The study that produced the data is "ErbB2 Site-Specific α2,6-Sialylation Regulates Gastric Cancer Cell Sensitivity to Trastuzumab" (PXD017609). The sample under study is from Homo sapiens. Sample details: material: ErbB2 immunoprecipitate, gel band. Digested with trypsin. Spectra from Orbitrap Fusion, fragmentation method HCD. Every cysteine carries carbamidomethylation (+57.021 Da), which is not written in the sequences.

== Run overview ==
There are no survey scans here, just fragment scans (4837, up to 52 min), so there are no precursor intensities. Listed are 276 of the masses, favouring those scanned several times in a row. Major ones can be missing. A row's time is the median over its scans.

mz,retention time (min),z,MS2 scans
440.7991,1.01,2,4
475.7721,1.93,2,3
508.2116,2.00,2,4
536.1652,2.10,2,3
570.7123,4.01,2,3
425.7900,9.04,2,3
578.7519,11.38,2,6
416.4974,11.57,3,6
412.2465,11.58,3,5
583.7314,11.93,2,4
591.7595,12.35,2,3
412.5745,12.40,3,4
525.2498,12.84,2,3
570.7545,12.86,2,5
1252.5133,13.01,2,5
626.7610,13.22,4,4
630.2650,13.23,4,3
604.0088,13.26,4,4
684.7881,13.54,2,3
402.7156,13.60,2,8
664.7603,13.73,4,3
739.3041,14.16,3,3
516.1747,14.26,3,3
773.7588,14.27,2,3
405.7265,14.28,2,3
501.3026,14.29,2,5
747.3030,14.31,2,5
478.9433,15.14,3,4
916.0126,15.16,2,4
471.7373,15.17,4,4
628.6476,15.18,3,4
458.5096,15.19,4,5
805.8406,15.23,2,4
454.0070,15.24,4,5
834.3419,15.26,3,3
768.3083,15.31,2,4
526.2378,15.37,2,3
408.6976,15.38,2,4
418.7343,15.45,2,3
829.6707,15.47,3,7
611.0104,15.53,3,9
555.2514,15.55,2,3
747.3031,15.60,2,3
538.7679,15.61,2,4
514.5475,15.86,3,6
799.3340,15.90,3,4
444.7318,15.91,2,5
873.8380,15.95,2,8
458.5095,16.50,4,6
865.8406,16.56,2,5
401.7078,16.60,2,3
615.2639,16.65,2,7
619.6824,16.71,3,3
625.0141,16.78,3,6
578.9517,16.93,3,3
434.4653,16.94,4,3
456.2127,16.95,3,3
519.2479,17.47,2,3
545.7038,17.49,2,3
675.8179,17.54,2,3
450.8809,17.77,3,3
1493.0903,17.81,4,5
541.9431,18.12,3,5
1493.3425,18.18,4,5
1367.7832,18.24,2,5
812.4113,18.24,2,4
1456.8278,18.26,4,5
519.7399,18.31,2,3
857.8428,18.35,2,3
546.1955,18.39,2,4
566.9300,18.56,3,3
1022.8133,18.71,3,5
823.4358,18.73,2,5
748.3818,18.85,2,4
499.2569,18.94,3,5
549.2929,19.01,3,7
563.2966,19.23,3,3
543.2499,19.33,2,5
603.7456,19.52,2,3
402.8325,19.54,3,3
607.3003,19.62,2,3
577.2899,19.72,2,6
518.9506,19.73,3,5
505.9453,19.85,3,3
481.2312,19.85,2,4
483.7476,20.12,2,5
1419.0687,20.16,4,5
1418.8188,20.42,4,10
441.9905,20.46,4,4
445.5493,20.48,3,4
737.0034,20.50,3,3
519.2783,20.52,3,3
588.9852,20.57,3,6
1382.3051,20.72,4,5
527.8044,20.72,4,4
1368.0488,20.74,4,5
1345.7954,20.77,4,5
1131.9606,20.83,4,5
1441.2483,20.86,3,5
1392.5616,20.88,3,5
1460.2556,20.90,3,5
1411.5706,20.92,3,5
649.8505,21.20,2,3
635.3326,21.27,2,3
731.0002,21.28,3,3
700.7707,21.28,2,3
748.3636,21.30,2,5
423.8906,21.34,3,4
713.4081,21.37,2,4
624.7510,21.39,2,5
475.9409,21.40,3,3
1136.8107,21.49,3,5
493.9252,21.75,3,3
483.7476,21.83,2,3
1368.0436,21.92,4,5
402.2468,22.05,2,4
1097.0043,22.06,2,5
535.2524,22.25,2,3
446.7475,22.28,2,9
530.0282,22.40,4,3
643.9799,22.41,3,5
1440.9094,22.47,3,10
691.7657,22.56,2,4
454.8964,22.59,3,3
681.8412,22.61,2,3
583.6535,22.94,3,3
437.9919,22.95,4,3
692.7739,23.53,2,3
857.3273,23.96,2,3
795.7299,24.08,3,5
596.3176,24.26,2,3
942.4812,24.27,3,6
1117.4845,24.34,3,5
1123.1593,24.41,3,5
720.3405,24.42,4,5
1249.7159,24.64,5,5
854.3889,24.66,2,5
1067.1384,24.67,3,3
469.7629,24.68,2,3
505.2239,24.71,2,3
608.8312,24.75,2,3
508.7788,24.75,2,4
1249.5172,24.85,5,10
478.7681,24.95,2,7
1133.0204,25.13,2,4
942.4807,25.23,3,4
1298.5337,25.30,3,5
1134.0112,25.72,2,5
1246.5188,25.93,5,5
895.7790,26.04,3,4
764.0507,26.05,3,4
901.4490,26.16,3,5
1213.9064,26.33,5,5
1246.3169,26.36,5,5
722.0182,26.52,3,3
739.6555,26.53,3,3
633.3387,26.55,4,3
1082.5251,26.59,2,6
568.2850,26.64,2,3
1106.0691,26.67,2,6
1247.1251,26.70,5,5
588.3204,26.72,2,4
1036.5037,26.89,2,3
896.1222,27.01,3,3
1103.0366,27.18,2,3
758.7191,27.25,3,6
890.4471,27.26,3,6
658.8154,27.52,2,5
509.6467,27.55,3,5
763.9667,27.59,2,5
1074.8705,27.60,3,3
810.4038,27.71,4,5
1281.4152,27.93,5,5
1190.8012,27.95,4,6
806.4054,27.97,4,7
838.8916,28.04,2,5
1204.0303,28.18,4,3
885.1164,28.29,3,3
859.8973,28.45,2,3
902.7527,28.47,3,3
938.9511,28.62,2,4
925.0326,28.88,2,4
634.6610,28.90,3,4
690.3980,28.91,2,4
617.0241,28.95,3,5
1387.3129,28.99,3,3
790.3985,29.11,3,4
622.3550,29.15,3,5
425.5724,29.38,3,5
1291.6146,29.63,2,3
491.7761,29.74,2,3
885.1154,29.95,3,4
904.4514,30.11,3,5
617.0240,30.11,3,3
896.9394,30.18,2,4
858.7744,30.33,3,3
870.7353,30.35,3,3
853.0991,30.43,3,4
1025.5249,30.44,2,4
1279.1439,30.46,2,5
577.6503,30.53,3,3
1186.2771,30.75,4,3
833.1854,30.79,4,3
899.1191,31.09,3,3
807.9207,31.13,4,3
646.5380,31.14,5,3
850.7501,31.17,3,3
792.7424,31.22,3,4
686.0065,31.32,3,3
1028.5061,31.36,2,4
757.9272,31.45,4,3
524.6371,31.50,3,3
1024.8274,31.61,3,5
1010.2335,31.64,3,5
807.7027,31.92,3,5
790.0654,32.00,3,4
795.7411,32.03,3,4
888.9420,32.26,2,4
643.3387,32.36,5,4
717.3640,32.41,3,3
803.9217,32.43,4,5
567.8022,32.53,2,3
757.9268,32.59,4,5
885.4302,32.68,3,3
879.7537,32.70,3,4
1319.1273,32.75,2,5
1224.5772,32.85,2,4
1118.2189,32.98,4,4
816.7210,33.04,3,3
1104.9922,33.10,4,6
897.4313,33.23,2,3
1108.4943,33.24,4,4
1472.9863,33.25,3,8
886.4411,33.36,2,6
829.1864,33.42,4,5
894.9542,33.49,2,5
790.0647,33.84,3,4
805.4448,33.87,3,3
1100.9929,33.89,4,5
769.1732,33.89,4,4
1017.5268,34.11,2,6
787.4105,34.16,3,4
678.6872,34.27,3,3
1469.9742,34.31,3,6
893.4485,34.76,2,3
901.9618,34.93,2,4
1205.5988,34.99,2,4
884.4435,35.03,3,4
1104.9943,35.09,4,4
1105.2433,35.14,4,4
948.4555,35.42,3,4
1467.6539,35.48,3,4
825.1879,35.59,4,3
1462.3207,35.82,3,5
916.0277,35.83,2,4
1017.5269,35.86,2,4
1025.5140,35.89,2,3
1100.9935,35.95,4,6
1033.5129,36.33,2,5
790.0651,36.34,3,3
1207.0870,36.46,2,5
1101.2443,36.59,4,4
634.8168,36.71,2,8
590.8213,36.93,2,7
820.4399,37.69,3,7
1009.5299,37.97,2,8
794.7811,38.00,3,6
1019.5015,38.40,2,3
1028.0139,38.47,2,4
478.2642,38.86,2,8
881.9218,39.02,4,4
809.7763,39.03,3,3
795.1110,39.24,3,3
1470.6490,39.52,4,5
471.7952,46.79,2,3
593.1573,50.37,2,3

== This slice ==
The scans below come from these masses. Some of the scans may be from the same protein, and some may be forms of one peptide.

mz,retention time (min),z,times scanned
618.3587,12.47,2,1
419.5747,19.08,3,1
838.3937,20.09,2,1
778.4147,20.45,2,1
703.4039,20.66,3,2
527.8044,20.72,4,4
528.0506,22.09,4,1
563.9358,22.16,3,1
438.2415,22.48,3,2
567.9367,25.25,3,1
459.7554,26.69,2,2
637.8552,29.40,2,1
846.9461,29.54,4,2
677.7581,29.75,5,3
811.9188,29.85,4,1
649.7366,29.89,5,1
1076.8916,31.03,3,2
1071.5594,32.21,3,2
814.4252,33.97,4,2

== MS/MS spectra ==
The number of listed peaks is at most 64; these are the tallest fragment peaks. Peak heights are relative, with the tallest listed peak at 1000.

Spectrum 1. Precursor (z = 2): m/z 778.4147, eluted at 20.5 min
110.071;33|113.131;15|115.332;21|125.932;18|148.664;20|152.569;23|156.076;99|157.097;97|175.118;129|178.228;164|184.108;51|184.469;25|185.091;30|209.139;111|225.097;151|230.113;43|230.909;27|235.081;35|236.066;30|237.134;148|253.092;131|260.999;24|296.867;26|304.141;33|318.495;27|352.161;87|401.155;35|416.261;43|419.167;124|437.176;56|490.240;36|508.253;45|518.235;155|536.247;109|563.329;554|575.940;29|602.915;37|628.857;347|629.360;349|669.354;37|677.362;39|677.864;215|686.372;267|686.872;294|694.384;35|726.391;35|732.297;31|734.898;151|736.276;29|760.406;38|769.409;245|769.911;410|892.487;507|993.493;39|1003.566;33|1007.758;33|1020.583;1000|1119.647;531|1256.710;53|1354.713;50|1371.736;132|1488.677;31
Annotated peaks: imm(H) = 110.07, a2 = 157.10, y1 = 175.12, b2 = 185.09, internal HV-CO = 209.14, internal N[Deamidated]H-CO = 225.10, internal HV = 237.13, internal N[Deamidated]H = 253.09, internal N[Deamidated]HV = 352.16, y4 = 416.26, b4-H2O = 419.17, b4 = 437.18, a5 = 508.25, b5-H2O = 518.24, b5 = 536.25, y5 = 563.33, y11 2+ = 628.86, y11 2+ M+1 = 629.36, y12-H2O 2+ = 677.36, y12-NH3 2+ = 677.86, y12 2+ = 686.37, y12 2+ M+1 = 686.87, y13-NH3 2+ = 726.39, y13 2+ = 734.90, prec-H2O 2+ = 769.41, prec-H2O 2+ M+1 = 769.91, y8 = 892.49, b9 = 993.49, y9 = 1020.58, y10 = 1119.65, y11 = 1256.71, y12-NH3 = 1354.71, y12 = 1371.74
Sequence: SPN[Deamidated]HVKITDFGLAR - almost certain
From: Receptor tyrosine-protein kinase erbB-2 (ERBB2, P04626) (or a close relative)

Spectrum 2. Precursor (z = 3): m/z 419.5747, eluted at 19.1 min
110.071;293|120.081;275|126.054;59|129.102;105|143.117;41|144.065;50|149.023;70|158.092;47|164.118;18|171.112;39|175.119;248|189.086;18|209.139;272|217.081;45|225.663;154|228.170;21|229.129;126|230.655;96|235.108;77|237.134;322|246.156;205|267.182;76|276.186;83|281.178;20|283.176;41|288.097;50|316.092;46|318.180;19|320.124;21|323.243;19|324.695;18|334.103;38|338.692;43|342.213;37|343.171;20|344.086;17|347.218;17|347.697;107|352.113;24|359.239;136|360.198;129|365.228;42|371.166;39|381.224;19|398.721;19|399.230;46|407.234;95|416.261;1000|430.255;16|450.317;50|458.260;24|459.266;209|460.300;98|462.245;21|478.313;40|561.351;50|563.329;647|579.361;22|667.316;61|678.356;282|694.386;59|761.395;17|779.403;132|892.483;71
Compared with scan 1, the neutral mass is about 299.11 Da lighter. The peaks in common include that scan's y1, y4, y5 and y8. Moved by the same mass: that scan's b5 to 237.13 (b2 here), b9 to 694.39 (b6 here).
Annotated peaks: imm(H) = 110.07, imm(F) = 120.08, internal GL-CO = 143.12, y1-NH3 = 158.09, internal GL = 171.11, y1 = 175.12, internal TD-CO = 189.09, a2 = 209.14, internal TD = 217.08, internal VK = 228.17, y2-NH3 = 229.13, b4-H2O 2+ = 230.66, b2 = 237.13, y2 = 246.16, b5-H2O 2+ = 281.18, internal FGL = 318.18, internal DFG = 320.12, b6-H2O 2+ = 338.69, y3-NH3 = 342.21, b3-H2O = 347.22, b6 2+ = 347.70, y3 = 359.24, b3 = 365.23, y4-NH3 = 399.23, y4 = 416.26, a4 = 450.32, internal KITD = 458.26, b4-H2O = 460.30, b4 = 478.31, b5-H2O = 561.35, y5 = 563.33, b5 = 579.36, y6 = 678.36, b6 = 694.39, y7-H2O = 761.40, y7 = 779.40, y8 = 892.48
Sequence: HVKITDFGLAR - almost certain
From: Receptor tyrosine-protein kinase erbB-2 (ERBB2, P04626) (or a close relative)

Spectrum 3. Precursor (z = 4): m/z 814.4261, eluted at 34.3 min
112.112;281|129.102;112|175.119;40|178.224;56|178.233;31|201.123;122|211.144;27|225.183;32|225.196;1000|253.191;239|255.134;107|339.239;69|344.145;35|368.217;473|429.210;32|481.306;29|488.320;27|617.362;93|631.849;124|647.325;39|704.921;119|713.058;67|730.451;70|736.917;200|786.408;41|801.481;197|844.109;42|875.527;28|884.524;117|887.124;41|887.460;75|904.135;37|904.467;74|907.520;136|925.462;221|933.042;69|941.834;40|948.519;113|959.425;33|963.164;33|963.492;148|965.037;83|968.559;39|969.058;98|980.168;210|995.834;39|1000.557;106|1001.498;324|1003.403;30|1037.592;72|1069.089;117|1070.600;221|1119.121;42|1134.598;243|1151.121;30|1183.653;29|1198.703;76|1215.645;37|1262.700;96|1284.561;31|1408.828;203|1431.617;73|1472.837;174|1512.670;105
Annotated peaks: a1 = 112.11, y1 = 175.12, internal SI = 201.12, internal PI = 211.14, a2 = 225.20, b2 = 253.19, internal PIK = 339.24, internal DID = 344.15, b3 = 368.22, b4 = 481.31, y4 = 488.32, y5 = 617.36, y10 2+ = 631.85, y12-CH4SO 2+ = 704.92, y19 3+ = 713.06, y6 = 730.45, y12 2+ = 736.92, y7 = 801.48, y22 3+ = 844.11, y16-CH4SO 2+ = 875.53, y8-CH4SO = 884.52, y23 3+ = 887.12, y23 3+ M+1 = 887.46, y16 2+ = 907.52, y24 3+ = 925.46, y17-CH4SO 2+ = 933.04, y8 = 948.52, y25 3+ = 963.16, y17 2+ = 965.04, y18-CH4SO 2+ = 968.56, y18 2+ = 1000.56, y26 3+ = 1001.50, y19 2+ = 1069.09, y9-CH4SO = 1070.60, y9 = 1134.60, y10-CH4SO = 1198.70, y10 = 1262.70, y12-CH4SO = 1408.83, y12 = 1472.84
Sequence: [Delta:H(2)C(2)]-LLDIDETEYHADGGKVPIKWM[Oxidation]ALESILR - highly likely
From: Receptor tyrosine-protein kinase erbB-2 (ERBB2, P04626)

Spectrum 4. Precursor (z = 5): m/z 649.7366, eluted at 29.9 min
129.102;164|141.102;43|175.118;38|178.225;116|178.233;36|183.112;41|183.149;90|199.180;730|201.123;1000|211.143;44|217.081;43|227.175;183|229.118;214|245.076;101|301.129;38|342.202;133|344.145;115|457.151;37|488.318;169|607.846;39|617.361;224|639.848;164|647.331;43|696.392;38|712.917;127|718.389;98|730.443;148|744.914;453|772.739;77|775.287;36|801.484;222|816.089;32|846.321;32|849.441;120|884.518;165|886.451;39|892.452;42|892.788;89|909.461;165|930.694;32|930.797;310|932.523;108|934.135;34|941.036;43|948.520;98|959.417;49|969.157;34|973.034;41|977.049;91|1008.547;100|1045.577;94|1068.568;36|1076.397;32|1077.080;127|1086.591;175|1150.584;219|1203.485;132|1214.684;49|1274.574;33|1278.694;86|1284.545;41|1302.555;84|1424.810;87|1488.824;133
Relative to scan 3, the neutral mass is about 10.03 Da lighter. Shared peaks include that scan's y1, y4, y5, y6 and y7.
Annotated peaks: y1 = 175.12, internal SI-H2O = 183.11, internal PI-CO = 183.15, a2 = 199.18, internal SI = 201.12, internal PI = 211.14, internal ES = 217.08, b2 = 227.18, internal LD = 229.12, internal DE = 245.08, internal YH = 301.13, b3 = 342.20, internal DID = 344.15, y4 = 488.32, y5 = 617.36, y10 2+ = 639.85, y11 2+ = 696.39, y19 3+ = 718.39, y6 = 730.44, y12 2+ = 744.91, y20 3+ = 772.74, y7 = 801.48, y22 3+ = 849.44, y23 3+ = 892.45, y23 3+ M+1 = 892.79, y24 3+ = 930.80, y8 = 932.52, y17 2+ = 973.03, y18 2+ = 1008.55, y19-NH3 2+ = 1068.57, y19 2+ = 1077.08, y9 = 1150.58, y10 = 1278.69, y12 = 1488.82
Sequence: LLDIDETEYHADGGKVPIKW[Dioxidation]MALESILR - highly likely
From: Receptor tyrosine-protein kinase erbB-2 (ERBB2, P04626)

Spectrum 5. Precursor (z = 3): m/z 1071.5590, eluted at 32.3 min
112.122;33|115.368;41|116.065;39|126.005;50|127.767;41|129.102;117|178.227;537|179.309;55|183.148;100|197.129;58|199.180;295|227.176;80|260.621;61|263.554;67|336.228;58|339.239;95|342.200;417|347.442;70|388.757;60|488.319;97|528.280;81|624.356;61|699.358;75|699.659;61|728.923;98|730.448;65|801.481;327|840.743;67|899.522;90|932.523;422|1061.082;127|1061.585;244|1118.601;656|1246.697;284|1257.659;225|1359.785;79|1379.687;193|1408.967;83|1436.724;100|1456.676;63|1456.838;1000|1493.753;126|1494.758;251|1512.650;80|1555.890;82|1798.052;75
Compared with scan 4, this peptide measures about 31.99 Da lighter. Shared peaks include that scan's b2, b3, y4, y6, y7 and y8. Moved by the same mass, divided by the ion's charge: scan 4's y9 to 1118.60, y10 to 1246.70, y12 to 1456.84, y12 2+ to 728.92, y19 2+ to 1061.08.
Annotated peaks: internal VP = 197.13, a2 = 199.18, b2 = 227.18, internal PIK = 339.24, b3 = 342.20, y4 = 488.32, b6 = 699.36, y12 2+ = 728.92, y6 = 730.45, y7 = 801.48, y16 2+ = 899.52, y8 = 932.52, y19 2+ = 1061.08, y19 2+ M+1 = 1061.59, y9 = 1118.60, y10 = 1246.70, y22 2+ = 1257.66, y11 = 1359.79, y24 2+ = 1379.69, y12 = 1456.84, y26 2+ = 1493.75, y13 = 1555.89, y16 = 1798.05
Sequence: LLDIDETEYHADGGKVPIKWMALESILR - almost certain
From: Receptor tyrosine-protein kinase erbB-2 (ERBB2, P04626)

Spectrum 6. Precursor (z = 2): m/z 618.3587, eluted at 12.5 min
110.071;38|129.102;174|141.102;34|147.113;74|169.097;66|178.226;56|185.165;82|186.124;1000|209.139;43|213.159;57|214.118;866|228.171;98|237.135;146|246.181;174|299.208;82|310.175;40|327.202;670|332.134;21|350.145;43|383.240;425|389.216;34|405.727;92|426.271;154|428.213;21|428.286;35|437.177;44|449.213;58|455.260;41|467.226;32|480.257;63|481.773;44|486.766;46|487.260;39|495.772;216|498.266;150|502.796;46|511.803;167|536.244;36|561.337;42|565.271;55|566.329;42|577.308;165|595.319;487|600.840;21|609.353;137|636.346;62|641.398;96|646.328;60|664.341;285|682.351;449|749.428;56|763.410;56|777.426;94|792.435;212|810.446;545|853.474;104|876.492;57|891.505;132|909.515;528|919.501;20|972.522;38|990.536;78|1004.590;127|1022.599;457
Annotated peaks: imm(H) = 110.07, y1-H2O = 129.10, y1 = 147.11, internal VL-CO = 185.17, a2 = 186.12, internal HV-CO = 209.14, internal VL = 213.16, b2 = 214.12, y2-H2O = 228.17, internal HV = 237.14, y2 = 246.18, a3 = 299.21, b3-NH3 = 310.18, b3 = 327.20, internal PN[Deamidated]H = 350.15, y3 = 383.24, y7 2+ = 405.73, b4 = 426.27, internal KSPN[Deamidated] = 428.21, internal LVKS = 428.29, internal SPN[Deamidated]H = 437.18, internal PN[Deamidated]HV = 449.21, y8 2+ = 455.26, y4-H2O = 480.26, b9-H2O 2+ = 486.77, b9-NH3 2+ = 487.26, b9 2+ = 495.77, y4 = 498.27, y9-H2O 2+ = 502.80, y9 2+ = 511.80, y10 2+ = 561.34, y5 = 595.32, prec-H2O 2+ = 609.35, b6 = 641.40, y6-H2O = 664.34, y6 = 682.35, y7-H2O = 792.44, y7 = 810.45, b8 = 853.47, y8-H2O = 891.51, y8 = 909.52, b9-H2O = 972.52, b9 = 990.54, y9-H2O = 1004.59, y9 = 1022.60
Sequence: NVLVKSPN[Deamidated]HVK - almost certain
From: Receptor tyrosine-protein kinase erbB-2 (ERBB2, P04626) (or a close relative)

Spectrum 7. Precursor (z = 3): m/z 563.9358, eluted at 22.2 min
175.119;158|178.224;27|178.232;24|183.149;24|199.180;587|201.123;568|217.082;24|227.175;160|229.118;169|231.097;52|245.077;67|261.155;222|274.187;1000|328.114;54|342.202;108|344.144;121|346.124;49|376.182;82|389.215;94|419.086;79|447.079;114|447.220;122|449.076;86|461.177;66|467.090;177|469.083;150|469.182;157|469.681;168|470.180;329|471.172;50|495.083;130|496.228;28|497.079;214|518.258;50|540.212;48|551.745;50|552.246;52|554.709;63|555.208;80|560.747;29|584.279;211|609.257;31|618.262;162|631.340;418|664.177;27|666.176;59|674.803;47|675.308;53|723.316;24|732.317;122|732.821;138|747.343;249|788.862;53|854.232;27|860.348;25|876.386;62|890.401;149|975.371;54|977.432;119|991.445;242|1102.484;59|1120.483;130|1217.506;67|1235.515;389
Compared with scan 5, the neutral mass is about 1522.87 Da lighter. Shared peaks include that scan's b2 and b3. Shifted by that mass, divided by the ion's charge: scan 5's y22 2+ to 496.23 (y9 2+ here), y24 2+ to 618.26 (y11 2+ here), y26 2+ to 732.32 (y13 2+ here).
Annotated peaks: a2 = 199.18, b2 = 227.18, y3 = 261.16, internal DET-H2O = 328.11, b3 = 342.20, internal DID = 344.14, internal DET = 346.12, y4 = 376.18, y5 = 447.22, y9 2+ = 496.23, y10-H2O 2+ = 551.75, y10-H2O 2+ M+1 = 552.25, y10 2+ = 560.75, y6 = 584.28, y11-H2O 2+ = 609.26, y11 2+ = 618.26, y12 2+ = 674.80, y12 2+ M+1 = 675.31, y13-H2O 2+ = 723.32, y13 2+ = 732.32, y13 2+ M+1 = 732.82, y7 = 747.34, y14 2+ = 788.86, y8 = 890.40, y9 = 991.45, y10-H2O = 1102.48, y10 = 1120.48, y11-H2O = 1217.51, y11 = 1235.52
Sequence: LLDIDETE[Methyl]YHADGGK - highly likely
From: Receptor tyrosine-protein kinase erbB-2 (ERBB2, P04626)

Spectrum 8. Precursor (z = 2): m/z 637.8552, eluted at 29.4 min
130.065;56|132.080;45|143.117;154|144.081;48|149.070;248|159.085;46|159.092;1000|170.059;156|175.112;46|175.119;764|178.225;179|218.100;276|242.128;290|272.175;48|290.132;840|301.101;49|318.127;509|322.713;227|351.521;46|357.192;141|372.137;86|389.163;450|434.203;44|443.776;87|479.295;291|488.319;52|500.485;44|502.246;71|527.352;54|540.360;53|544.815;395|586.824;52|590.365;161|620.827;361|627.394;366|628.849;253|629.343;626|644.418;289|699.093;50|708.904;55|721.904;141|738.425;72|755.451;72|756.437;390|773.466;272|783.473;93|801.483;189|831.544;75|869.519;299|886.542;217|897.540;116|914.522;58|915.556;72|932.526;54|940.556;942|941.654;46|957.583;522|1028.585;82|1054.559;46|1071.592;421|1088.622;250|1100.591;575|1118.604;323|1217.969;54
Annotated peaks: imm(W) = 159.09, y1 = 175.12, a2 = 290.13, b2 = 318.13, y5 2+ = 322.71, b3 = 389.16, y7 2+ = 443.78, y8 2+ = 479.30, b4 = 502.25, y4-NH3 = 540.36, y9 2+ = 544.82, y5-NH3 = 627.39, prec-H2O 2+ = 628.85, prec-NH3 2+ = 629.34, y5 = 644.42, y6-H2O = 755.45, y6-NH3 = 756.44, y6 = 773.47, y7-NH3 = 869.52, y7 = 886.54, y8-NH3 = 940.56, y8 = 957.58, y9-NH3 = 1071.59, y9 = 1088.62, b9 = 1100.59
Sequence: WMALESILRR - almost certain
From: Receptor tyrosine-protein kinase erbB-2 (ERBB2, P04626)

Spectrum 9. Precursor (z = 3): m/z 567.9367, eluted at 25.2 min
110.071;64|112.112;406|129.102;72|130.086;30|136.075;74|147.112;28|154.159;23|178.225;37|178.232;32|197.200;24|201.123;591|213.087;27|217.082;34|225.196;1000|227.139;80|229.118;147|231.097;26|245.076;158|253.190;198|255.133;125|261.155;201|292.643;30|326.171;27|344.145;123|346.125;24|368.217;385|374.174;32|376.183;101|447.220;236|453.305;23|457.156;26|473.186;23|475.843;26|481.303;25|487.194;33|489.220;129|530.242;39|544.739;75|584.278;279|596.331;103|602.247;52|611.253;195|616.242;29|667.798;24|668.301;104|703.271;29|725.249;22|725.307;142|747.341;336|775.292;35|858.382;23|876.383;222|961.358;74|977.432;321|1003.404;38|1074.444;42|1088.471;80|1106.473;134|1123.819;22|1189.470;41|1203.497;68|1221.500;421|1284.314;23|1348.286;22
Relative to scan 7, this peptide measures about 12.00 Da heavier. The peaks in common include that scan's y3, y4, y5, y6 and y7.
Annotated peaks: imm(H) = 110.07, a1 = 112.11, y1-H2O = 129.10, y1-NH3 = 130.09, imm(Y) = 136.08, y1 = 147.11, internal LD-CO = 201.12, internal ET-H2O = 213.09, internal DE-CO = 217.08, a2 = 225.20, internal LD = 229.12, internal ET = 231.10, internal DE = 245.08, b2 = 253.19, y3 = 261.16, y6 2+ = 292.64, internal DID = 344.15, internal DET = 346.13, b3 = 368.22, y7 2+ = 374.17, y4 = 376.18, y5 = 447.22, a4 = 453.31, internal DIDE = 473.19, b4 = 481.30, internal YHAD = 487.19, y9 2+ = 489.22, y10-H2O 2+ = 544.74, y6 = 584.28, b5 = 596.33, y11-H2O 2+ = 602.25, y11 2+ = 611.25, y12 2+ = 667.80, y13 2+ = 725.31, y7 = 747.34, y8 = 876.38, y9 = 977.43, y10-H2O = 1088.47, y10 = 1106.47, y11-H2O = 1203.50, y11 = 1221.50
Sequence: [Delta:H(2)C(2)]-LLDIDETEYHADGGK - highly likely
From: Receptor tyrosine-protein kinase erbB-2 (ERBB2, P04626)

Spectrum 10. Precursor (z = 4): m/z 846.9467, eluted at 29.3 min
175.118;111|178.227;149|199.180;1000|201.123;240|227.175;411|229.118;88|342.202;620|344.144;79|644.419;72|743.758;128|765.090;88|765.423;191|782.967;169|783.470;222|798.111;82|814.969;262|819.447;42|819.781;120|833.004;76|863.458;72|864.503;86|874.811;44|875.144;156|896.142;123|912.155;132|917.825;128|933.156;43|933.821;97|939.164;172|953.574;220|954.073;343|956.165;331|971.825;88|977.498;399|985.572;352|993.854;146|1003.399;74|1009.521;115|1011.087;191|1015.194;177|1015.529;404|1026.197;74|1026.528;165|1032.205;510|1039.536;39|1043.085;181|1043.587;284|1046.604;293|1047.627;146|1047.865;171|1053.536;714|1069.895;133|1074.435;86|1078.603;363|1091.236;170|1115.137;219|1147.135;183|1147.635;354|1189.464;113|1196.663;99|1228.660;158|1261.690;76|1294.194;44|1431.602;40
Relative to scan 5, this peptide measures about 172.10 Da heavier. Shared peaks include that scan's b2 and b3. Shifted by that mass, divided by the ion's charge: that scan's y12 2+ to 814.97 (y13 2+ here), y16 2+ to 985.57 (y17 2+ here), y19 2+ to 1147.14 (y20 2+ here).
Annotated peaks: y1 = 175.12, a2 = 199.18, internal SI = 201.12, b2 = 227.18, internal LD = 229.12, b3 = 342.20, internal DID = 344.14, y5 = 644.42, y20 3+ = 765.09, y20 3+ M+1 = 765.42, y13-CH4SO 2+ = 782.97, y13-CH4SO 2+ M+1 = 783.47, y13 2+ = 814.97, y21 3+ = 819.45, y21 3+ M+1 = 819.78, y14 2+ = 864.50, y23 3+ = 896.14, y24 3+ = 939.16, y17-CH4SO 2+ = 953.57, y17-CH4SO 2+ M+1 = 954.07, y25 3+ = 977.50, y17 2+ = 985.57, y18-CH4SO 2+ = 1011.09, y26 3+ = 1015.19, y26 3+ M+1 = 1015.53, y18 2+ = 1043.09, y18 2+ M+1 = 1043.59, y19-CH4SO 2+ = 1046.60, y27 3+ = 1053.54, y19 2+ = 1078.60, y28 3+ = 1091.24, y20-CH4SO 2+ = 1115.14, y20 2+ = 1147.14, y20 2+ M+1 = 1147.64, y21-CH4SO 2+ = 1196.66, y21 2+ = 1228.66
Sequence: LLDIDETEYHADGGKVPIKWM[Oxidation]ALESILRR - almost certain
From: Receptor tyrosine-protein kinase erbB-2 (ERBB2, P04626)

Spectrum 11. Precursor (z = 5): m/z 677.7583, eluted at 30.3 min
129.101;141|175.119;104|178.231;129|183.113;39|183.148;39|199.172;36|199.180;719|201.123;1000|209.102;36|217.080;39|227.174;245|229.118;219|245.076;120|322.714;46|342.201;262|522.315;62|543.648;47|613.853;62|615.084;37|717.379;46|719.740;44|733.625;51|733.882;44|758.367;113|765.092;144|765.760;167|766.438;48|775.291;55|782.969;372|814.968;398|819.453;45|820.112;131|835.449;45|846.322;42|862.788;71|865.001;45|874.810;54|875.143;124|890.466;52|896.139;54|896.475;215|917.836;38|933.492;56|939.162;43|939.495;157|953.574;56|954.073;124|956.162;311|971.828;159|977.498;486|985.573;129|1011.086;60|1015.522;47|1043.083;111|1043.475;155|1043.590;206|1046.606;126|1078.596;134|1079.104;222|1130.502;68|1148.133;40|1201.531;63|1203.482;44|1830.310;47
The same neutral mass as scan 10, in a different charge state. Recurring here: that scan's y17 2+, y18 2+, y19 2+, y20 3+, y21 3+, y23 3+, y24 3+ and y25 3+.
Annotated peaks: y1 = 175.12, a2 = 199.18, b2 = 227.17, y5 2+ = 322.71, b3 = 342.20, y13 3+ = 543.65, y20 3+ = 765.09, y12 2+ = 766.44, y13-CH4SO 2+ = 782.97, y13 2+ = 814.97, y21 3+ = 819.45, y23 3+ = 896.14, y24 3+ = 939.16, y17-CH4SO 2+ = 953.57, y17-CH4SO 2+ M+1 = 954.07, y25 3+ = 977.50, y17 2+ = 985.57, y18-CH4SO 2+ = 1011.09, y18 2+ = 1043.08, y18 2+ M+1 = 1043.59, y19-CH4SO 2+ = 1046.61, y19 2+ = 1078.60, y19 2+ M+1 = 1079.10
Sequence: LLDIDETEYHADGGKVPIKWM[Oxidation]ALESILRR - almost certain
From: Receptor tyrosine-protein kinase erbB-2 (ERBB2, P04626)

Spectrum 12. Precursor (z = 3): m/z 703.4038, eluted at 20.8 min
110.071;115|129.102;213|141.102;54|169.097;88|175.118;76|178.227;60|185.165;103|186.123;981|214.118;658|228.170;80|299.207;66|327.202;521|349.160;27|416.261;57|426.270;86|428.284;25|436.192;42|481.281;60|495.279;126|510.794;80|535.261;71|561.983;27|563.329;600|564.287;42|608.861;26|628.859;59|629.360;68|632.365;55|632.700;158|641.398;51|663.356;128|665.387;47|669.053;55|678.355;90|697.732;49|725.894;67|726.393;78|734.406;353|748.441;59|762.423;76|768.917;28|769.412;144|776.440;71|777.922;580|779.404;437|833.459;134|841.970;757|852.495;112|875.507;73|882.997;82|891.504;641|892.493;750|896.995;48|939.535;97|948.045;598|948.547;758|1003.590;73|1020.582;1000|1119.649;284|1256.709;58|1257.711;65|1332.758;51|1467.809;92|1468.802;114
Relative to scan 2, the neutral mass is about 851.49 Da heavier. Recurring here: scan 2's y1, y4, y5, y6, y7 and y8.
Annotated peaks: imm(H) = 110.07, y1 = 175.12, a2 = 186.12, b2 = 214.12, internal VK = 228.17, a3 = 299.21, b3 = 327.20, internal PNH = 349.16, y4 = 416.26, b4 = 426.27, internal LVKS = 428.28, internal SPNH = 436.19, b9 2+ = 495.28, y9 2+ = 510.79, y5 = 563.33, b11 2+ = 608.86, y11 2+ = 628.86, y11 2+ M+1 = 629.36, y17 3+ = 632.37, b6 = 641.40, y18 3+ = 665.39, y6 = 678.36, prec-NH3 3+ = 697.73, y13-NH3 2+ = 725.89, y13-NH3 2+ M+1 = 726.39, y13 2+ = 734.41, y14-H2O 2+ = 768.92, y14-NH3 2+ = 769.41, y14 2+ = 777.92, y7 = 779.40, y15-NH3 2+ = 833.46, y15 2+ = 841.97, b8 = 852.50, y16-NH3 2+ = 883.00, y16 2+ = 891.50, y8 = 892.49, y17-NH3 2+ = 939.54, y17 2+ = 948.05, y17 2+ M+1 = 948.55, y9 = 1020.58, y10 = 1119.65, y11 = 1256.71, y11 M+1 = 1257.71, y13 = 1467.81, y13 M+1 = 1468.80
Sequence: NVLVKSPNHVKITDFGLAR - almost certain
From: Receptor tyrosine-protein kinase erbB-2 (ERBB2, P04626) (or a close relative)

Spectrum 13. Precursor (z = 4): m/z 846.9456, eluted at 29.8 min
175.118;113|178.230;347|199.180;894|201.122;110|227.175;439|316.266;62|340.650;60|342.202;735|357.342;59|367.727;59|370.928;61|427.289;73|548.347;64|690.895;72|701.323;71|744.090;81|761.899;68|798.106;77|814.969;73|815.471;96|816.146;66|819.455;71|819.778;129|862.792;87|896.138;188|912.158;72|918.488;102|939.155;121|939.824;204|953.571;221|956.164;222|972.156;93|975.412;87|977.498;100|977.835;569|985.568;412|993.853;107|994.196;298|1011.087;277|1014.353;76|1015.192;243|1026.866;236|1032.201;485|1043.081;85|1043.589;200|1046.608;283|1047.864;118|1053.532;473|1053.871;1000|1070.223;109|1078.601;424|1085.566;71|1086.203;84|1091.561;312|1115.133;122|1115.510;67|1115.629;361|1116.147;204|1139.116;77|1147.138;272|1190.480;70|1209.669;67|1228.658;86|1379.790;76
The same neutral mass as scan 11, in a different charge state. Shared peaks include that scan's y1, y13 2+, y17 2+, y18 2+, y19 2+, y23 3+, y24 3+ and y25 3+.
Annotated peaks: y1 = 175.12, a2 = 199.18, b2 = 227.18, b3 = 342.20, y13 2+ = 814.97, y13 2+ M+1 = 815.47, y23 3+ = 896.14, y24 3+ = 939.16, y17-CH4SO 2+ = 953.57, y25 3+ = 977.50, y17 2+ = 985.57, y18-CH4SO 2+ = 1011.09, y26 3+ = 1015.19, y18 2+ = 1043.08, y18 2+ M+1 = 1043.59, y19-CH4SO 2+ = 1046.61, y27 3+ = 1053.53, y27 3+ M+1 = 1053.87, y19 2+ = 1078.60, y20-CH4SO 2+ = 1115.13, y20 2+ = 1147.14, y21 2+ = 1228.66
Sequence: LLDIDETEYHADGGKVPIKWM[Oxidation]ALESILRR - highly likely
From: Receptor tyrosine-protein kinase erbB-2 (ERBB2, P04626)

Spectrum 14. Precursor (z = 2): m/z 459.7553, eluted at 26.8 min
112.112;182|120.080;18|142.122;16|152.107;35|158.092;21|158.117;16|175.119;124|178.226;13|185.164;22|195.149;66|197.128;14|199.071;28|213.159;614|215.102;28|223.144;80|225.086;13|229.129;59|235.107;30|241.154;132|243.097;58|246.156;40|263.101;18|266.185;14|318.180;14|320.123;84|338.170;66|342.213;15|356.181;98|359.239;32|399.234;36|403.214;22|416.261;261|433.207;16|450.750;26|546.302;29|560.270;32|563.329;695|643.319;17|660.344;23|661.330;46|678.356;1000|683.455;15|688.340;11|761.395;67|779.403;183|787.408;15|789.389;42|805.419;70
Compared with scan 2, the neutral mass is about 338.21 Da lighter. The peaks in common include scan 2's y1, y2, y3, y4, y5, y6 and y7. Shifted by that mass: scan 2's b5 to 241.15 (b2 here), b6 to 356.18 (b3 here).
Annotated peaks: a1 = 112.11, imm(F) = 120.08, y1-NH3 = 158.09, y1 = 175.12, a2 = 213.16, b2-H2O = 223.14, y2-NH3 = 229.13, internal DF-CO = 235.11, b2 = 241.15, y2 = 246.16, internal DF = 263.10, internal FGL = 318.18, internal DFG = 320.12, b3-H2O = 338.17, y3-NH3 = 342.21, b3 = 356.18, y3 = 359.24, y4-NH3 = 399.23, y4 = 416.26, internal DFGL = 433.21, prec-H2O 2+ = 450.75, y5-NH3 = 546.30, b5 = 560.27, y5 = 563.33, y6-H2O = 660.34, y6-NH3 = 661.33, y6 = 678.36, y7-H2O = 761.40, y7 = 779.40
Sequence: [Delta:H(2)C(2)]-ITDFGLAR - more likely than not
From: Receptor tyrosine-protein kinase erbB-2 (ERBB2, P04626) (or a close relative), if the peptide is right

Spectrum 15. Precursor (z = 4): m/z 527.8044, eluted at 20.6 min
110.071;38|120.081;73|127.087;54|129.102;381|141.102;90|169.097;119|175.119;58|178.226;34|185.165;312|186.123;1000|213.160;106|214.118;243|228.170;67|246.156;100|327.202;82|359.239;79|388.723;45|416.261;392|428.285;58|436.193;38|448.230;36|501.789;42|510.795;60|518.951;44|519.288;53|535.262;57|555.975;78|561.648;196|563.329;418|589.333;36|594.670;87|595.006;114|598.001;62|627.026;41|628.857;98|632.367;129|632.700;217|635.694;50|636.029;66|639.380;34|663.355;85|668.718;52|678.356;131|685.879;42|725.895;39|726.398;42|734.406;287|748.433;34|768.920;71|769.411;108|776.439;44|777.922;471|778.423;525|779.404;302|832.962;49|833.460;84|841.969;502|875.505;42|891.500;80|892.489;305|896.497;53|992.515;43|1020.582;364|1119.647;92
Same neutral mass as scan 12, at another charge and at about the same time. Shared peaks include that scan's y9 2+, y10, y11 2+, y13 2+, y14 2+, y15 2+, y16 2+ and y17 3+.
Annotated peaks: imm(H) = 110.07, imm(F) = 120.08, y1 = 175.12, internal VL-CO = 185.17, a2 = 186.12, internal VL = 213.16, b2 = 214.12, internal VK = 228.17, y2 = 246.16, b3 = 327.20, y3 = 359.24, y4 = 416.26, internal LVKS = 428.29, internal SPNH = 436.19, internal PNHV = 448.23, y9-H2O 2+ = 501.79, y9 2+ = 510.80, y14 3+ = 518.95, y14 3+ M+1 = 519.29, y15 3+ = 561.65, y5 = 563.33, y16 3+ = 594.67, y16 3+ M+1 = 595.01, y11 2+ = 628.86, y17 3+ = 632.37, y17 3+ M+1 = 632.70, y6 = 678.36, y12 2+ = 685.88, y13-NH3 2+ = 725.90, y13-NH3 2+ M+1 = 726.40, y13 2+ = 734.41, y14-H2O 2+ = 768.92, y14-NH3 2+ = 769.41, y14 2+ = 777.92, y14 2+ M+1 = 778.42, y7 = 779.40, y15-H2O 2+ = 832.96, y15-NH3 2+ = 833.46, y15 2+ = 841.97, y16 2+ = 891.50, y8 = 892.49, y9 = 1020.58, y10 = 1119.65
Sequence: NVLVKSPNHVKITDFGLAR - almost certain
From: Receptor tyrosine-protein kinase erbB-2 (ERBB2, P04626) (or a close relative)

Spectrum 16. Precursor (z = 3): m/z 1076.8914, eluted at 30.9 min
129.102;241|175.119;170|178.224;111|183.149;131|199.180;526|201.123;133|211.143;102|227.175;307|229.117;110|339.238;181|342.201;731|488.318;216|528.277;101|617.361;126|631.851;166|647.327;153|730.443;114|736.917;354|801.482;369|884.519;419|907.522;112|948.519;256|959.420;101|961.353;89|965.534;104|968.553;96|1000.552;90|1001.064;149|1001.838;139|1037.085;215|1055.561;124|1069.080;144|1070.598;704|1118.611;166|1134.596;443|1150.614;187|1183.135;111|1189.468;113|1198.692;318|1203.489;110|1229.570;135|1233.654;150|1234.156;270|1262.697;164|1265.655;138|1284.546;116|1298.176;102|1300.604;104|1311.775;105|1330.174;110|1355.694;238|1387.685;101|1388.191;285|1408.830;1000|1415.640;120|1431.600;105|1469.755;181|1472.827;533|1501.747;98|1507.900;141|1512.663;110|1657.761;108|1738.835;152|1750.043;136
Compared with scan 5, this peptide measures about 16.00 Da heavier. Recurring here: scan 5's b2, b3, y4, y6 and y7. Moved by the same mass, divided by the ion's charge: scan 5's y8 to 948.52, y9 to 1134.60, y10 to 1262.70, y12 to 1472.83, y12 2+ to 736.92.
Annotated peaks: y1 = 175.12, internal PI-CO = 183.15, a2 = 199.18, internal SI = 201.12, internal PI = 211.14, b2 = 227.18, internal LD = 229.12, internal PIK = 339.24, b3 = 342.20, y4 = 488.32, y5 = 617.36, y10 2+ = 631.85, y6 = 730.44, y12 2+ = 736.92, y7 = 801.48, y8-CH4SO = 884.52, y16 2+ = 907.52, y8 = 948.52, y18-CH4SO 2+ = 968.55, y18 2+ = 1000.55, y19-CH4SO 2+ = 1037.09, prec-CH4SO 3+ = 1055.56, y19 2+ = 1069.08, y9-CH4SO = 1070.60, y20-CH4SO 2+ = 1118.61, y9 = 1134.60, y20 2+ = 1150.61, y10-CH4SO = 1198.69, b10 = 1229.57, y22-CH4SO 2+ = 1233.65, y22-CH4SO 2+ M+1 = 1234.16, y10 = 1262.70, y22 2+ = 1265.66, y23-CH4SO 2+ = 1298.18, b11 = 1300.60, y11-CH4SO = 1311.78, y23 2+ = 1330.17, y24-CH4SO 2+ = 1355.69, y24 2+ = 1387.69, y24 2+ M+1 = 1388.19, y12-CH4SO = 1408.83, b12 = 1415.64, y26-CH4SO 2+ = 1469.76, y12 = 1472.83, y26 2+ = 1501.75, y13-CH4SO = 1507.90, b15 = 1657.76, b16-H2O = 1738.84, y16-CH4SO = 1750.04
Sequence: LLDIDETEYHADGGKVPIKWM[Oxidation]ALESILR - almost certain
From: Receptor tyrosine-protein kinase erbB-2 (ERBB2, P04626)

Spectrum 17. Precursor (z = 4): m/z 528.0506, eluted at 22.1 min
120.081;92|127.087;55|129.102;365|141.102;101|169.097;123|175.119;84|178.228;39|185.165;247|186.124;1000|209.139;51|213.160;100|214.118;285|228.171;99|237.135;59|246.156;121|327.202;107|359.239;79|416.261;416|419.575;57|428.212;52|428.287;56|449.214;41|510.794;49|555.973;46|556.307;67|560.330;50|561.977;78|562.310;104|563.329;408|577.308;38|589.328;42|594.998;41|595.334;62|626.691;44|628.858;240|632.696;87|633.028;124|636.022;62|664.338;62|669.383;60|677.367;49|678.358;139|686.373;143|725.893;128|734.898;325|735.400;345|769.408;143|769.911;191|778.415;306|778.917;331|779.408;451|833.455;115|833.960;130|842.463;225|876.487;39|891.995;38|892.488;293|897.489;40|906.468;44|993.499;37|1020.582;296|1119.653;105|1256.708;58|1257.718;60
Against scan 12, this peptide measures about 0.98 Da heavier. The peaks in common include that scan's y6, y7, y8, y9, y9 2+, y10, y11 and y11 2+. Shifted by that mass, divided by the ion's charge: scan 12's y13 2+ to 734.90, y14 2+ to 778.42, y15 2+ to 842.46, y16 2+ to 892.00, y17 3+ to 632.70.
Annotated peaks: imm(F) = 120.08, y1 = 175.12, internal VL-CO = 185.17, a2 = 186.12, internal HV-CO = 209.14, internal VL = 213.16, b2 = 214.12, internal VK = 228.17, internal HV = 237.14, y2 = 246.16, b3 = 327.20, y3 = 359.24, y4 = 416.26, y11 3+ = 419.58, internal KSPN[Deamidated] = 428.21, internal LVKS = 428.29, internal PN[Deamidated]HV = 449.21, y9 2+ = 510.79, y10 2+ = 560.33, y15 3+ = 561.98, y15 3+ M+1 = 562.31, y5 = 563.33, internal PN[Deamidated]HVK = 577.31, y16 3+ = 595.00, y16 3+ M+1 = 595.33, y11 2+ = 628.86, y17 3+ = 632.70, y17 3+ M+1 = 633.03, y12-H2O 2+ = 677.37, y6 = 678.36, y12 2+ = 686.37, y13-H2O 2+ = 725.89, y13 2+ = 734.90, y13 2+ M+1 = 735.40, y14-H2O 2+ = 769.41, y14-H2O 2+ M+1 = 769.91, y14 2+ = 778.42, y14 2+ M+1 = 778.92, y7 = 779.41, y15-H2O 2+ = 833.46, y15-H2O 2+ M+1 = 833.96, y15 2+ = 842.46, y16 2+ = 892.00, y8 = 892.49, y9 = 1020.58, y10 = 1119.65, y11 = 1256.71, y11 M+1 = 1257.72
Sequence: NVLVKSPN[Deamidated]HVKITDFGLAR - almost certain
From: Receptor tyrosine-protein kinase erbB-2 (ERBB2, P04626) (or a close relative)

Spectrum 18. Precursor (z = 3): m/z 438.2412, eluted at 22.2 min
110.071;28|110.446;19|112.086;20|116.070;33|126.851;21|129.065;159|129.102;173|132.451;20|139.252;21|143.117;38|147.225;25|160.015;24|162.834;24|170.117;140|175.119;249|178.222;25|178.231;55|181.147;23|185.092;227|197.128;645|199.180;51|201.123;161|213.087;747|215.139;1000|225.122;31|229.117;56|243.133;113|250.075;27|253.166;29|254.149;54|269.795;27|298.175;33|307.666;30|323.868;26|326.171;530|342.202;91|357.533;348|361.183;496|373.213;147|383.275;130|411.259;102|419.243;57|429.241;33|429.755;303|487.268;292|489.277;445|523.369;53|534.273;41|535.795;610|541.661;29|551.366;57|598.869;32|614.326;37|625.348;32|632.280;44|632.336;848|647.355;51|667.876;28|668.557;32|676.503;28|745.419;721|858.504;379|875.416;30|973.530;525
Annotated peaks: imm(R-NH3) = 112.09, y1 = 175.12, internal PD-CO = 185.09, internal DL-CO = 201.12, internal PD = 213.09, a2 = 215.14, b2-H2O = 225.12, internal DL = 229.12, b2 = 243.13, y5-H2O 2+ = 307.67, internal IPD = 326.17, internal DLL = 342.20, y9 3+ = 357.53, y3 = 361.18, y6 2+ = 373.21, y7 2+ = 429.76, y8 2+ = 487.27, y4 = 489.28, y9 2+ = 535.80, y5-H2O = 614.33, y5 = 632.34, y6 = 745.42, y7 = 858.50, y8 = 973.53
Sequence: EIPDLLE[Methyl]KGER - highly likely
From: Receptor tyrosine-protein kinase erbB-2 (ERBB2, P04626) (or a close relative)

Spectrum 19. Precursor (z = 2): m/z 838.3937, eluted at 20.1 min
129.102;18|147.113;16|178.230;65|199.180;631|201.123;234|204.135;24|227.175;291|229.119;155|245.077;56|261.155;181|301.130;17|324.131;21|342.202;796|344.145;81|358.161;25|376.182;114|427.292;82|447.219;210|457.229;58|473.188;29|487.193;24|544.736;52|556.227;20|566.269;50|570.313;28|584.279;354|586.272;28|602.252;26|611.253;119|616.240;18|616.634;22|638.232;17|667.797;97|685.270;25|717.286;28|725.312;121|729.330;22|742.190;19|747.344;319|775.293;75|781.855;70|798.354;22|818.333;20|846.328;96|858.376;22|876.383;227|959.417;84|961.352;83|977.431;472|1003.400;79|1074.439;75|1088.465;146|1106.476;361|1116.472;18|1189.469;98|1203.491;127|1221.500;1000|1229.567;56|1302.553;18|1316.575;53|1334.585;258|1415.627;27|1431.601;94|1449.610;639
Against scan 7, this peptide measures about 14.01 Da lighter. Shared peaks include scan 7's b2, b3, y3, y4, y5, y6 and y7. Moved by the same mass, divided by the ion's charge: scan 7's y8 to 876.38, y9 to 977.43, y10 to 1106.48, y11 to 1221.50, y11 2+ to 611.25.
Annotated peaks: y1-H2O = 129.10, y1 = 147.11, a2 = 199.18, internal LD-CO = 201.12, y2 = 204.14, b2 = 227.18, internal LD = 229.12, internal DE = 245.08, y3 = 261.16, internal YH = 301.13, internal HAD = 324.13, b3 = 342.20, internal DID = 344.15, internal IDE = 358.16, y4 = 376.18, y5 = 447.22, internal LDID = 457.23, internal DIDE = 473.19, internal YHAD = 487.19, y10-H2O 2+ = 544.74, y6-H2O = 566.27, b5 = 570.31, y6 = 584.28, y11-H2O 2+ = 602.25, y11 2+ = 611.25, y12 2+ = 667.80, y13 2+ = 725.31, y7-H2O = 729.33, y7 = 747.34, y14 2+ = 781.86, y8-H2O = 858.38, y8 = 876.38, y9-H2O = 959.42, y9 = 977.43, y10-H2O = 1088.47, y10 = 1106.48, y11-H2O = 1203.49, y11 = 1221.50, b10 = 1229.57, y12-H2O = 1316.58, y12 = 1334.59, b12 = 1415.63, y13-H2O = 1431.60, y13 = 1449.61
Sequence: LLDIDETEYHADGGK - almost certain
From: Receptor tyrosine-protein kinase erbB-2 (ERBB2, P04626)

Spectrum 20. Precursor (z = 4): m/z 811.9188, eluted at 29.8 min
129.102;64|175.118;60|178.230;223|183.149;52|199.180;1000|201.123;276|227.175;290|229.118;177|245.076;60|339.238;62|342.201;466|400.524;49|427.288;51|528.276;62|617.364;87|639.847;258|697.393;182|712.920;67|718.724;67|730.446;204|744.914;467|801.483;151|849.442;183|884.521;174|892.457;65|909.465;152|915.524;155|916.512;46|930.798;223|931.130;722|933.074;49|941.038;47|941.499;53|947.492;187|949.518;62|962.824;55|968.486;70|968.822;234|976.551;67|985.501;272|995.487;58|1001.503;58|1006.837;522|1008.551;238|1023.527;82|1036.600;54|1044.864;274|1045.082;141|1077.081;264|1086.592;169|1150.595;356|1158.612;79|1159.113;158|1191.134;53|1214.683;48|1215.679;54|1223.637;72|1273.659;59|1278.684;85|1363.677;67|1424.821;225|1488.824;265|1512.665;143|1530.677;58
Annotated peaks: y1 = 175.12, a2 = 199.18, internal SI = 201.12, b2 = 227.18, internal LD = 229.12, internal DE = 245.08, internal PIK = 339.24, b3 = 342.20, y5 = 617.36, y10 2+ = 639.85, y6 = 730.45, y12 2+ = 744.91, y7 = 801.48, y22 3+ = 849.44, y23 3+ = 892.46, y16 2+ = 915.52, y24 3+ = 930.80, y24 3+ M+1 = 931.13, y25 3+ = 968.49, y25 3+ M+1 = 968.82, y26 3+ = 1006.84, y18 2+ = 1008.55, y19 2+ = 1077.08, y9 = 1150.60, y20 2+ = 1158.61, y20 2+ M+1 = 1159.11, y22 2+ = 1273.66, y10 = 1278.68, y12 = 1488.82
Sequence: LLDIDETEYHADGGKVPIKW[Dioxidation]MALESILR - about even; else LLDIDETEYHADGGKVPIKWM[Dioxidation]ALESILR - about even
Too few site-determining ions to place the modification firmly.
From: Receptor tyrosine-protein kinase erbB-2 (ERBB2, P04626)

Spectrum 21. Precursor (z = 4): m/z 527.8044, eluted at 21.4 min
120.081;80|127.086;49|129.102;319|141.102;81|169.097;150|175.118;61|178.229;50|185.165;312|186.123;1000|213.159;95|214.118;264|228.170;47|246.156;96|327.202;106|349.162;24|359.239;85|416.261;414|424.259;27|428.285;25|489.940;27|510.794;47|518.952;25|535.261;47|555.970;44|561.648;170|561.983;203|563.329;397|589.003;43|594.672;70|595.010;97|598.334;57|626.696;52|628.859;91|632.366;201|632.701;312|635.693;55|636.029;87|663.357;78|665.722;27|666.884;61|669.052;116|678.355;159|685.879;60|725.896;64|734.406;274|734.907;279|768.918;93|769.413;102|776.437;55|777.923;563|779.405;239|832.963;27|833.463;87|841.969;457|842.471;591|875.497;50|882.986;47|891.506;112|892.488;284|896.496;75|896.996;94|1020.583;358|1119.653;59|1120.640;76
Same precursor as scan 15. Shared peaks include that scan's y13 2+, y14 2+, y14 3+, y15 2+, y15 3+, y16 2+, y16 3+ and y17 3+.
Annotated peaks: imm(F) = 120.08, y1 = 175.12, internal VL-CO = 185.17, a2 = 186.12, internal VL = 213.16, b2 = 214.12, internal VK = 228.17, y2 = 246.16, b3 = 327.20, internal PNH = 349.16, y3 = 359.24, y4 = 416.26, internal LVKS = 428.29, y13 3+ = 489.94, y9 2+ = 510.79, y14 3+ = 518.95, y15 3+ = 561.65, y15 3+ M+1 = 561.98, y5 = 563.33, y16 3+ = 594.67, y16 3+ M+1 = 595.01, y11 2+ = 628.86, y17 3+ = 632.37, y17 3+ M+1 = 632.70, y6 = 678.36, y12 2+ = 685.88, y13-NH3 2+ = 725.90, y13 2+ = 734.41, y13 2+ M+1 = 734.91, y14-H2O 2+ = 768.92, y14-NH3 2+ = 769.41, y14 2+ = 777.92, y7 = 779.41, y15-H2O 2+ = 832.96, y15-NH3 2+ = 833.46, y15 2+ = 841.97, y15 2+ M+1 = 842.47, y16-NH3 2+ = 882.99, y16 2+ = 891.51, y8 = 892.49, y9 = 1020.58, y10 = 1119.65
Sequence: NVLVKSPNHVKITDFGLAR - almost certain
From: Receptor tyrosine-protein kinase erbB-2 (ERBB2, P04626) (or a close relative)

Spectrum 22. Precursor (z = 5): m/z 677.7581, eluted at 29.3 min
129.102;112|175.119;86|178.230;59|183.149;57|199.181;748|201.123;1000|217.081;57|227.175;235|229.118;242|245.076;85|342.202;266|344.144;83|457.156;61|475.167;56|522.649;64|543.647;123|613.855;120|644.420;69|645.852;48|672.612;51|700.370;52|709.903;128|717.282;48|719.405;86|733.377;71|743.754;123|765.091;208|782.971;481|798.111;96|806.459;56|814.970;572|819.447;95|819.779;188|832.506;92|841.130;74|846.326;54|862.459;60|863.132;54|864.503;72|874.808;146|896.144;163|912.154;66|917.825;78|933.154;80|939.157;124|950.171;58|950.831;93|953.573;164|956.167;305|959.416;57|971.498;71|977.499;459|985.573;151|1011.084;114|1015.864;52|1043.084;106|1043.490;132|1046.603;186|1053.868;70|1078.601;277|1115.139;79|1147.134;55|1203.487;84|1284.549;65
The same neutral mass as scan 13, in a different charge state and at about the same time. Recurring here: that scan's y13 2+, y17 2+, y18 2+, y19 2+, y20 2+, y23 3+, y24 3+ and y25 3+.
Annotated peaks: y1 = 175.12, a2 = 199.18, internal SI = 201.12, internal ES = 217.08, b2 = 227.18, internal LD = 229.12, internal DE = 245.08, b3 = 342.20, internal DID = 344.14, internal DETE = 475.17, y13 3+ = 543.65, y10-CH4SO 2+ = 613.86, y5 = 644.42, y10 2+ = 645.85, y11 2+ = 709.90, y19 3+ = 719.41, y20 3+ = 765.09, y13-CH4SO 2+ = 782.97, y13-NH3 2+ = 806.46, y13 2+ = 814.97, y21 3+ = 819.45, y21 3+ M+1 = 819.78, y14-CH4SO 2+ = 832.51, y22 3+ = 862.46, y14 2+ = 864.50, y23 3+ = 896.14, y24 3+ = 939.16, y17-CH4SO 2+ = 953.57, y25 3+ = 977.50, y17 2+ = 985.57, y18-CH4SO 2+ = 1011.08, y18 2+ = 1043.08, y19-CH4SO 2+ = 1046.60, y19 2+ = 1078.60, y20-CH4SO 2+ = 1115.14, y20 2+ = 1147.13
Sequence: LLDIDETEYHADGGKVPIKWM[Oxidation]ALESILRR - almost certain
From: Receptor tyrosine-protein kinase erbB-2 (ERBB2, P04626)

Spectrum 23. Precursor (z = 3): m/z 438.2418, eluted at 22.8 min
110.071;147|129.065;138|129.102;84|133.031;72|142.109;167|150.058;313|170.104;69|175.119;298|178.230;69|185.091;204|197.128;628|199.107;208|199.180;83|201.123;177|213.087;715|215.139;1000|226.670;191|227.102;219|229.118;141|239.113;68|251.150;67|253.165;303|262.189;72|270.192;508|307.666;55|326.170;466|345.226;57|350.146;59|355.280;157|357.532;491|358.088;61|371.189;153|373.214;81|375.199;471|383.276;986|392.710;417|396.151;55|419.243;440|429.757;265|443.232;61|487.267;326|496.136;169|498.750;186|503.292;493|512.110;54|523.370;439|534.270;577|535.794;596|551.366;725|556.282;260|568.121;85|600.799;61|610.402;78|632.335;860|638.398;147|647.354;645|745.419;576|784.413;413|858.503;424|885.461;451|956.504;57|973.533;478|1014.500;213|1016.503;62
The same precursor as scan 18. A modification may sit on another residue here, which would move the fragments between the two sites. The peaks in common include that scan's y6, y6 2+, y7, y7 2+, y8, y8 2+, y9 2+ and y9 3+.
Annotated peaks: y1 = 175.12, a2 = 215.14, y5-H2O 2+ = 307.67, internal IPD = 326.17, y9 3+ = 357.53, y6 2+ = 373.21, y3 = 375.20, y7 2+ = 429.76, y8 2+ = 487.27, y4 = 503.29, y9 2+ = 535.79, y5 = 632.34, y6 = 745.42, y7 = 858.50, y8-NH3 = 956.50, y8 = 973.53
Sequence: EIPDLLEKGE[Methyl]R - highly likely
From: Receptor tyrosine-protein kinase erbB-2 (ERBB2, P04626) (or a close relative)

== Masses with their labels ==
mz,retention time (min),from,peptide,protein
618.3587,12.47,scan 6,NVLVKSPN[Deamidated]HVK,ERBB2 (or a close relative)
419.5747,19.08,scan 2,HVKITDFGLAR,ERBB2 (or a close relative)
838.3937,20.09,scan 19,LLDIDETEYHADGGK,ERBB2
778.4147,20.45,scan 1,SPN[Deamidated]HVKITDFGLAR,ERBB2 (or a close relative)
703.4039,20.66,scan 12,NVLVKSPNHVKITDFGLAR,ERBB2 (or a close relative)
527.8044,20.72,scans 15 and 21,NVLVKSPNHVKITDFGLAR,ERBB2 (or a close relative)
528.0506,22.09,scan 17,NVLVKSPN[Deamidated]HVKITDFGLAR,ERBB2 (or a close relative)
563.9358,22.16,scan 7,LLDIDETE[Methyl]YHADGGK,ERBB2
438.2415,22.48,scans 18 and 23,EIPDLLE[Methyl]KGER,ERBB2 (or a close relative)
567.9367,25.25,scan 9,[Delta:H(2)C(2)]-LLDIDETEYHADGGK,ERBB2
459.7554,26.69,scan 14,[Delta:H(2)C(2)]-ITDFGLAR (uncertain),"ERBB2 (or a close relative), if the peptide is right"
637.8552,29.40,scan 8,WMALESILRR,ERBB2
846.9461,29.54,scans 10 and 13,LLDIDETEYHADGGKVPIKWM[Oxidation]ALESILRR,ERBB2
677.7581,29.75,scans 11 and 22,LLDIDETEYHADGGKVPIKWM[Oxidation]ALESILRR,ERBB2
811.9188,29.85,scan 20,LLDIDETEYHADGGKVPIKW[Dioxidation]MALESILR (site uncertain),ERBB2
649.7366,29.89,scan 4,LLDIDETEYHADGGKVPIKW[Dioxidation]MALESILR,ERBB2
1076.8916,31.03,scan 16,LLDIDETEYHADGGKVPIKWM[Oxidation]ALESILR,ERBB2
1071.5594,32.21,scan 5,LLDIDETEYHADGGKVPIKWMALESILR,ERBB2
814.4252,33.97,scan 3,[Delta:H(2)C(2)]-LLDIDETEYHADGGKVPIKWM[Oxidation]ALESILR,ERBB2

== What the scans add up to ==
- Scans 1, 2, 3, 4, 5, 6, 7, 8, 9, 10, 11, 12, 13, 15, 16, 17, 18, 19, 20, 21, 22 and 23: 9 peptides of Receptor tyrosine-protein kinase erbB-2 (ERBB2, P04626). These scans cover residues 850-897 and 930-940 of its 1255 residues. 5 of the peptides could also come from a close relative. Scan 14 may belong here too.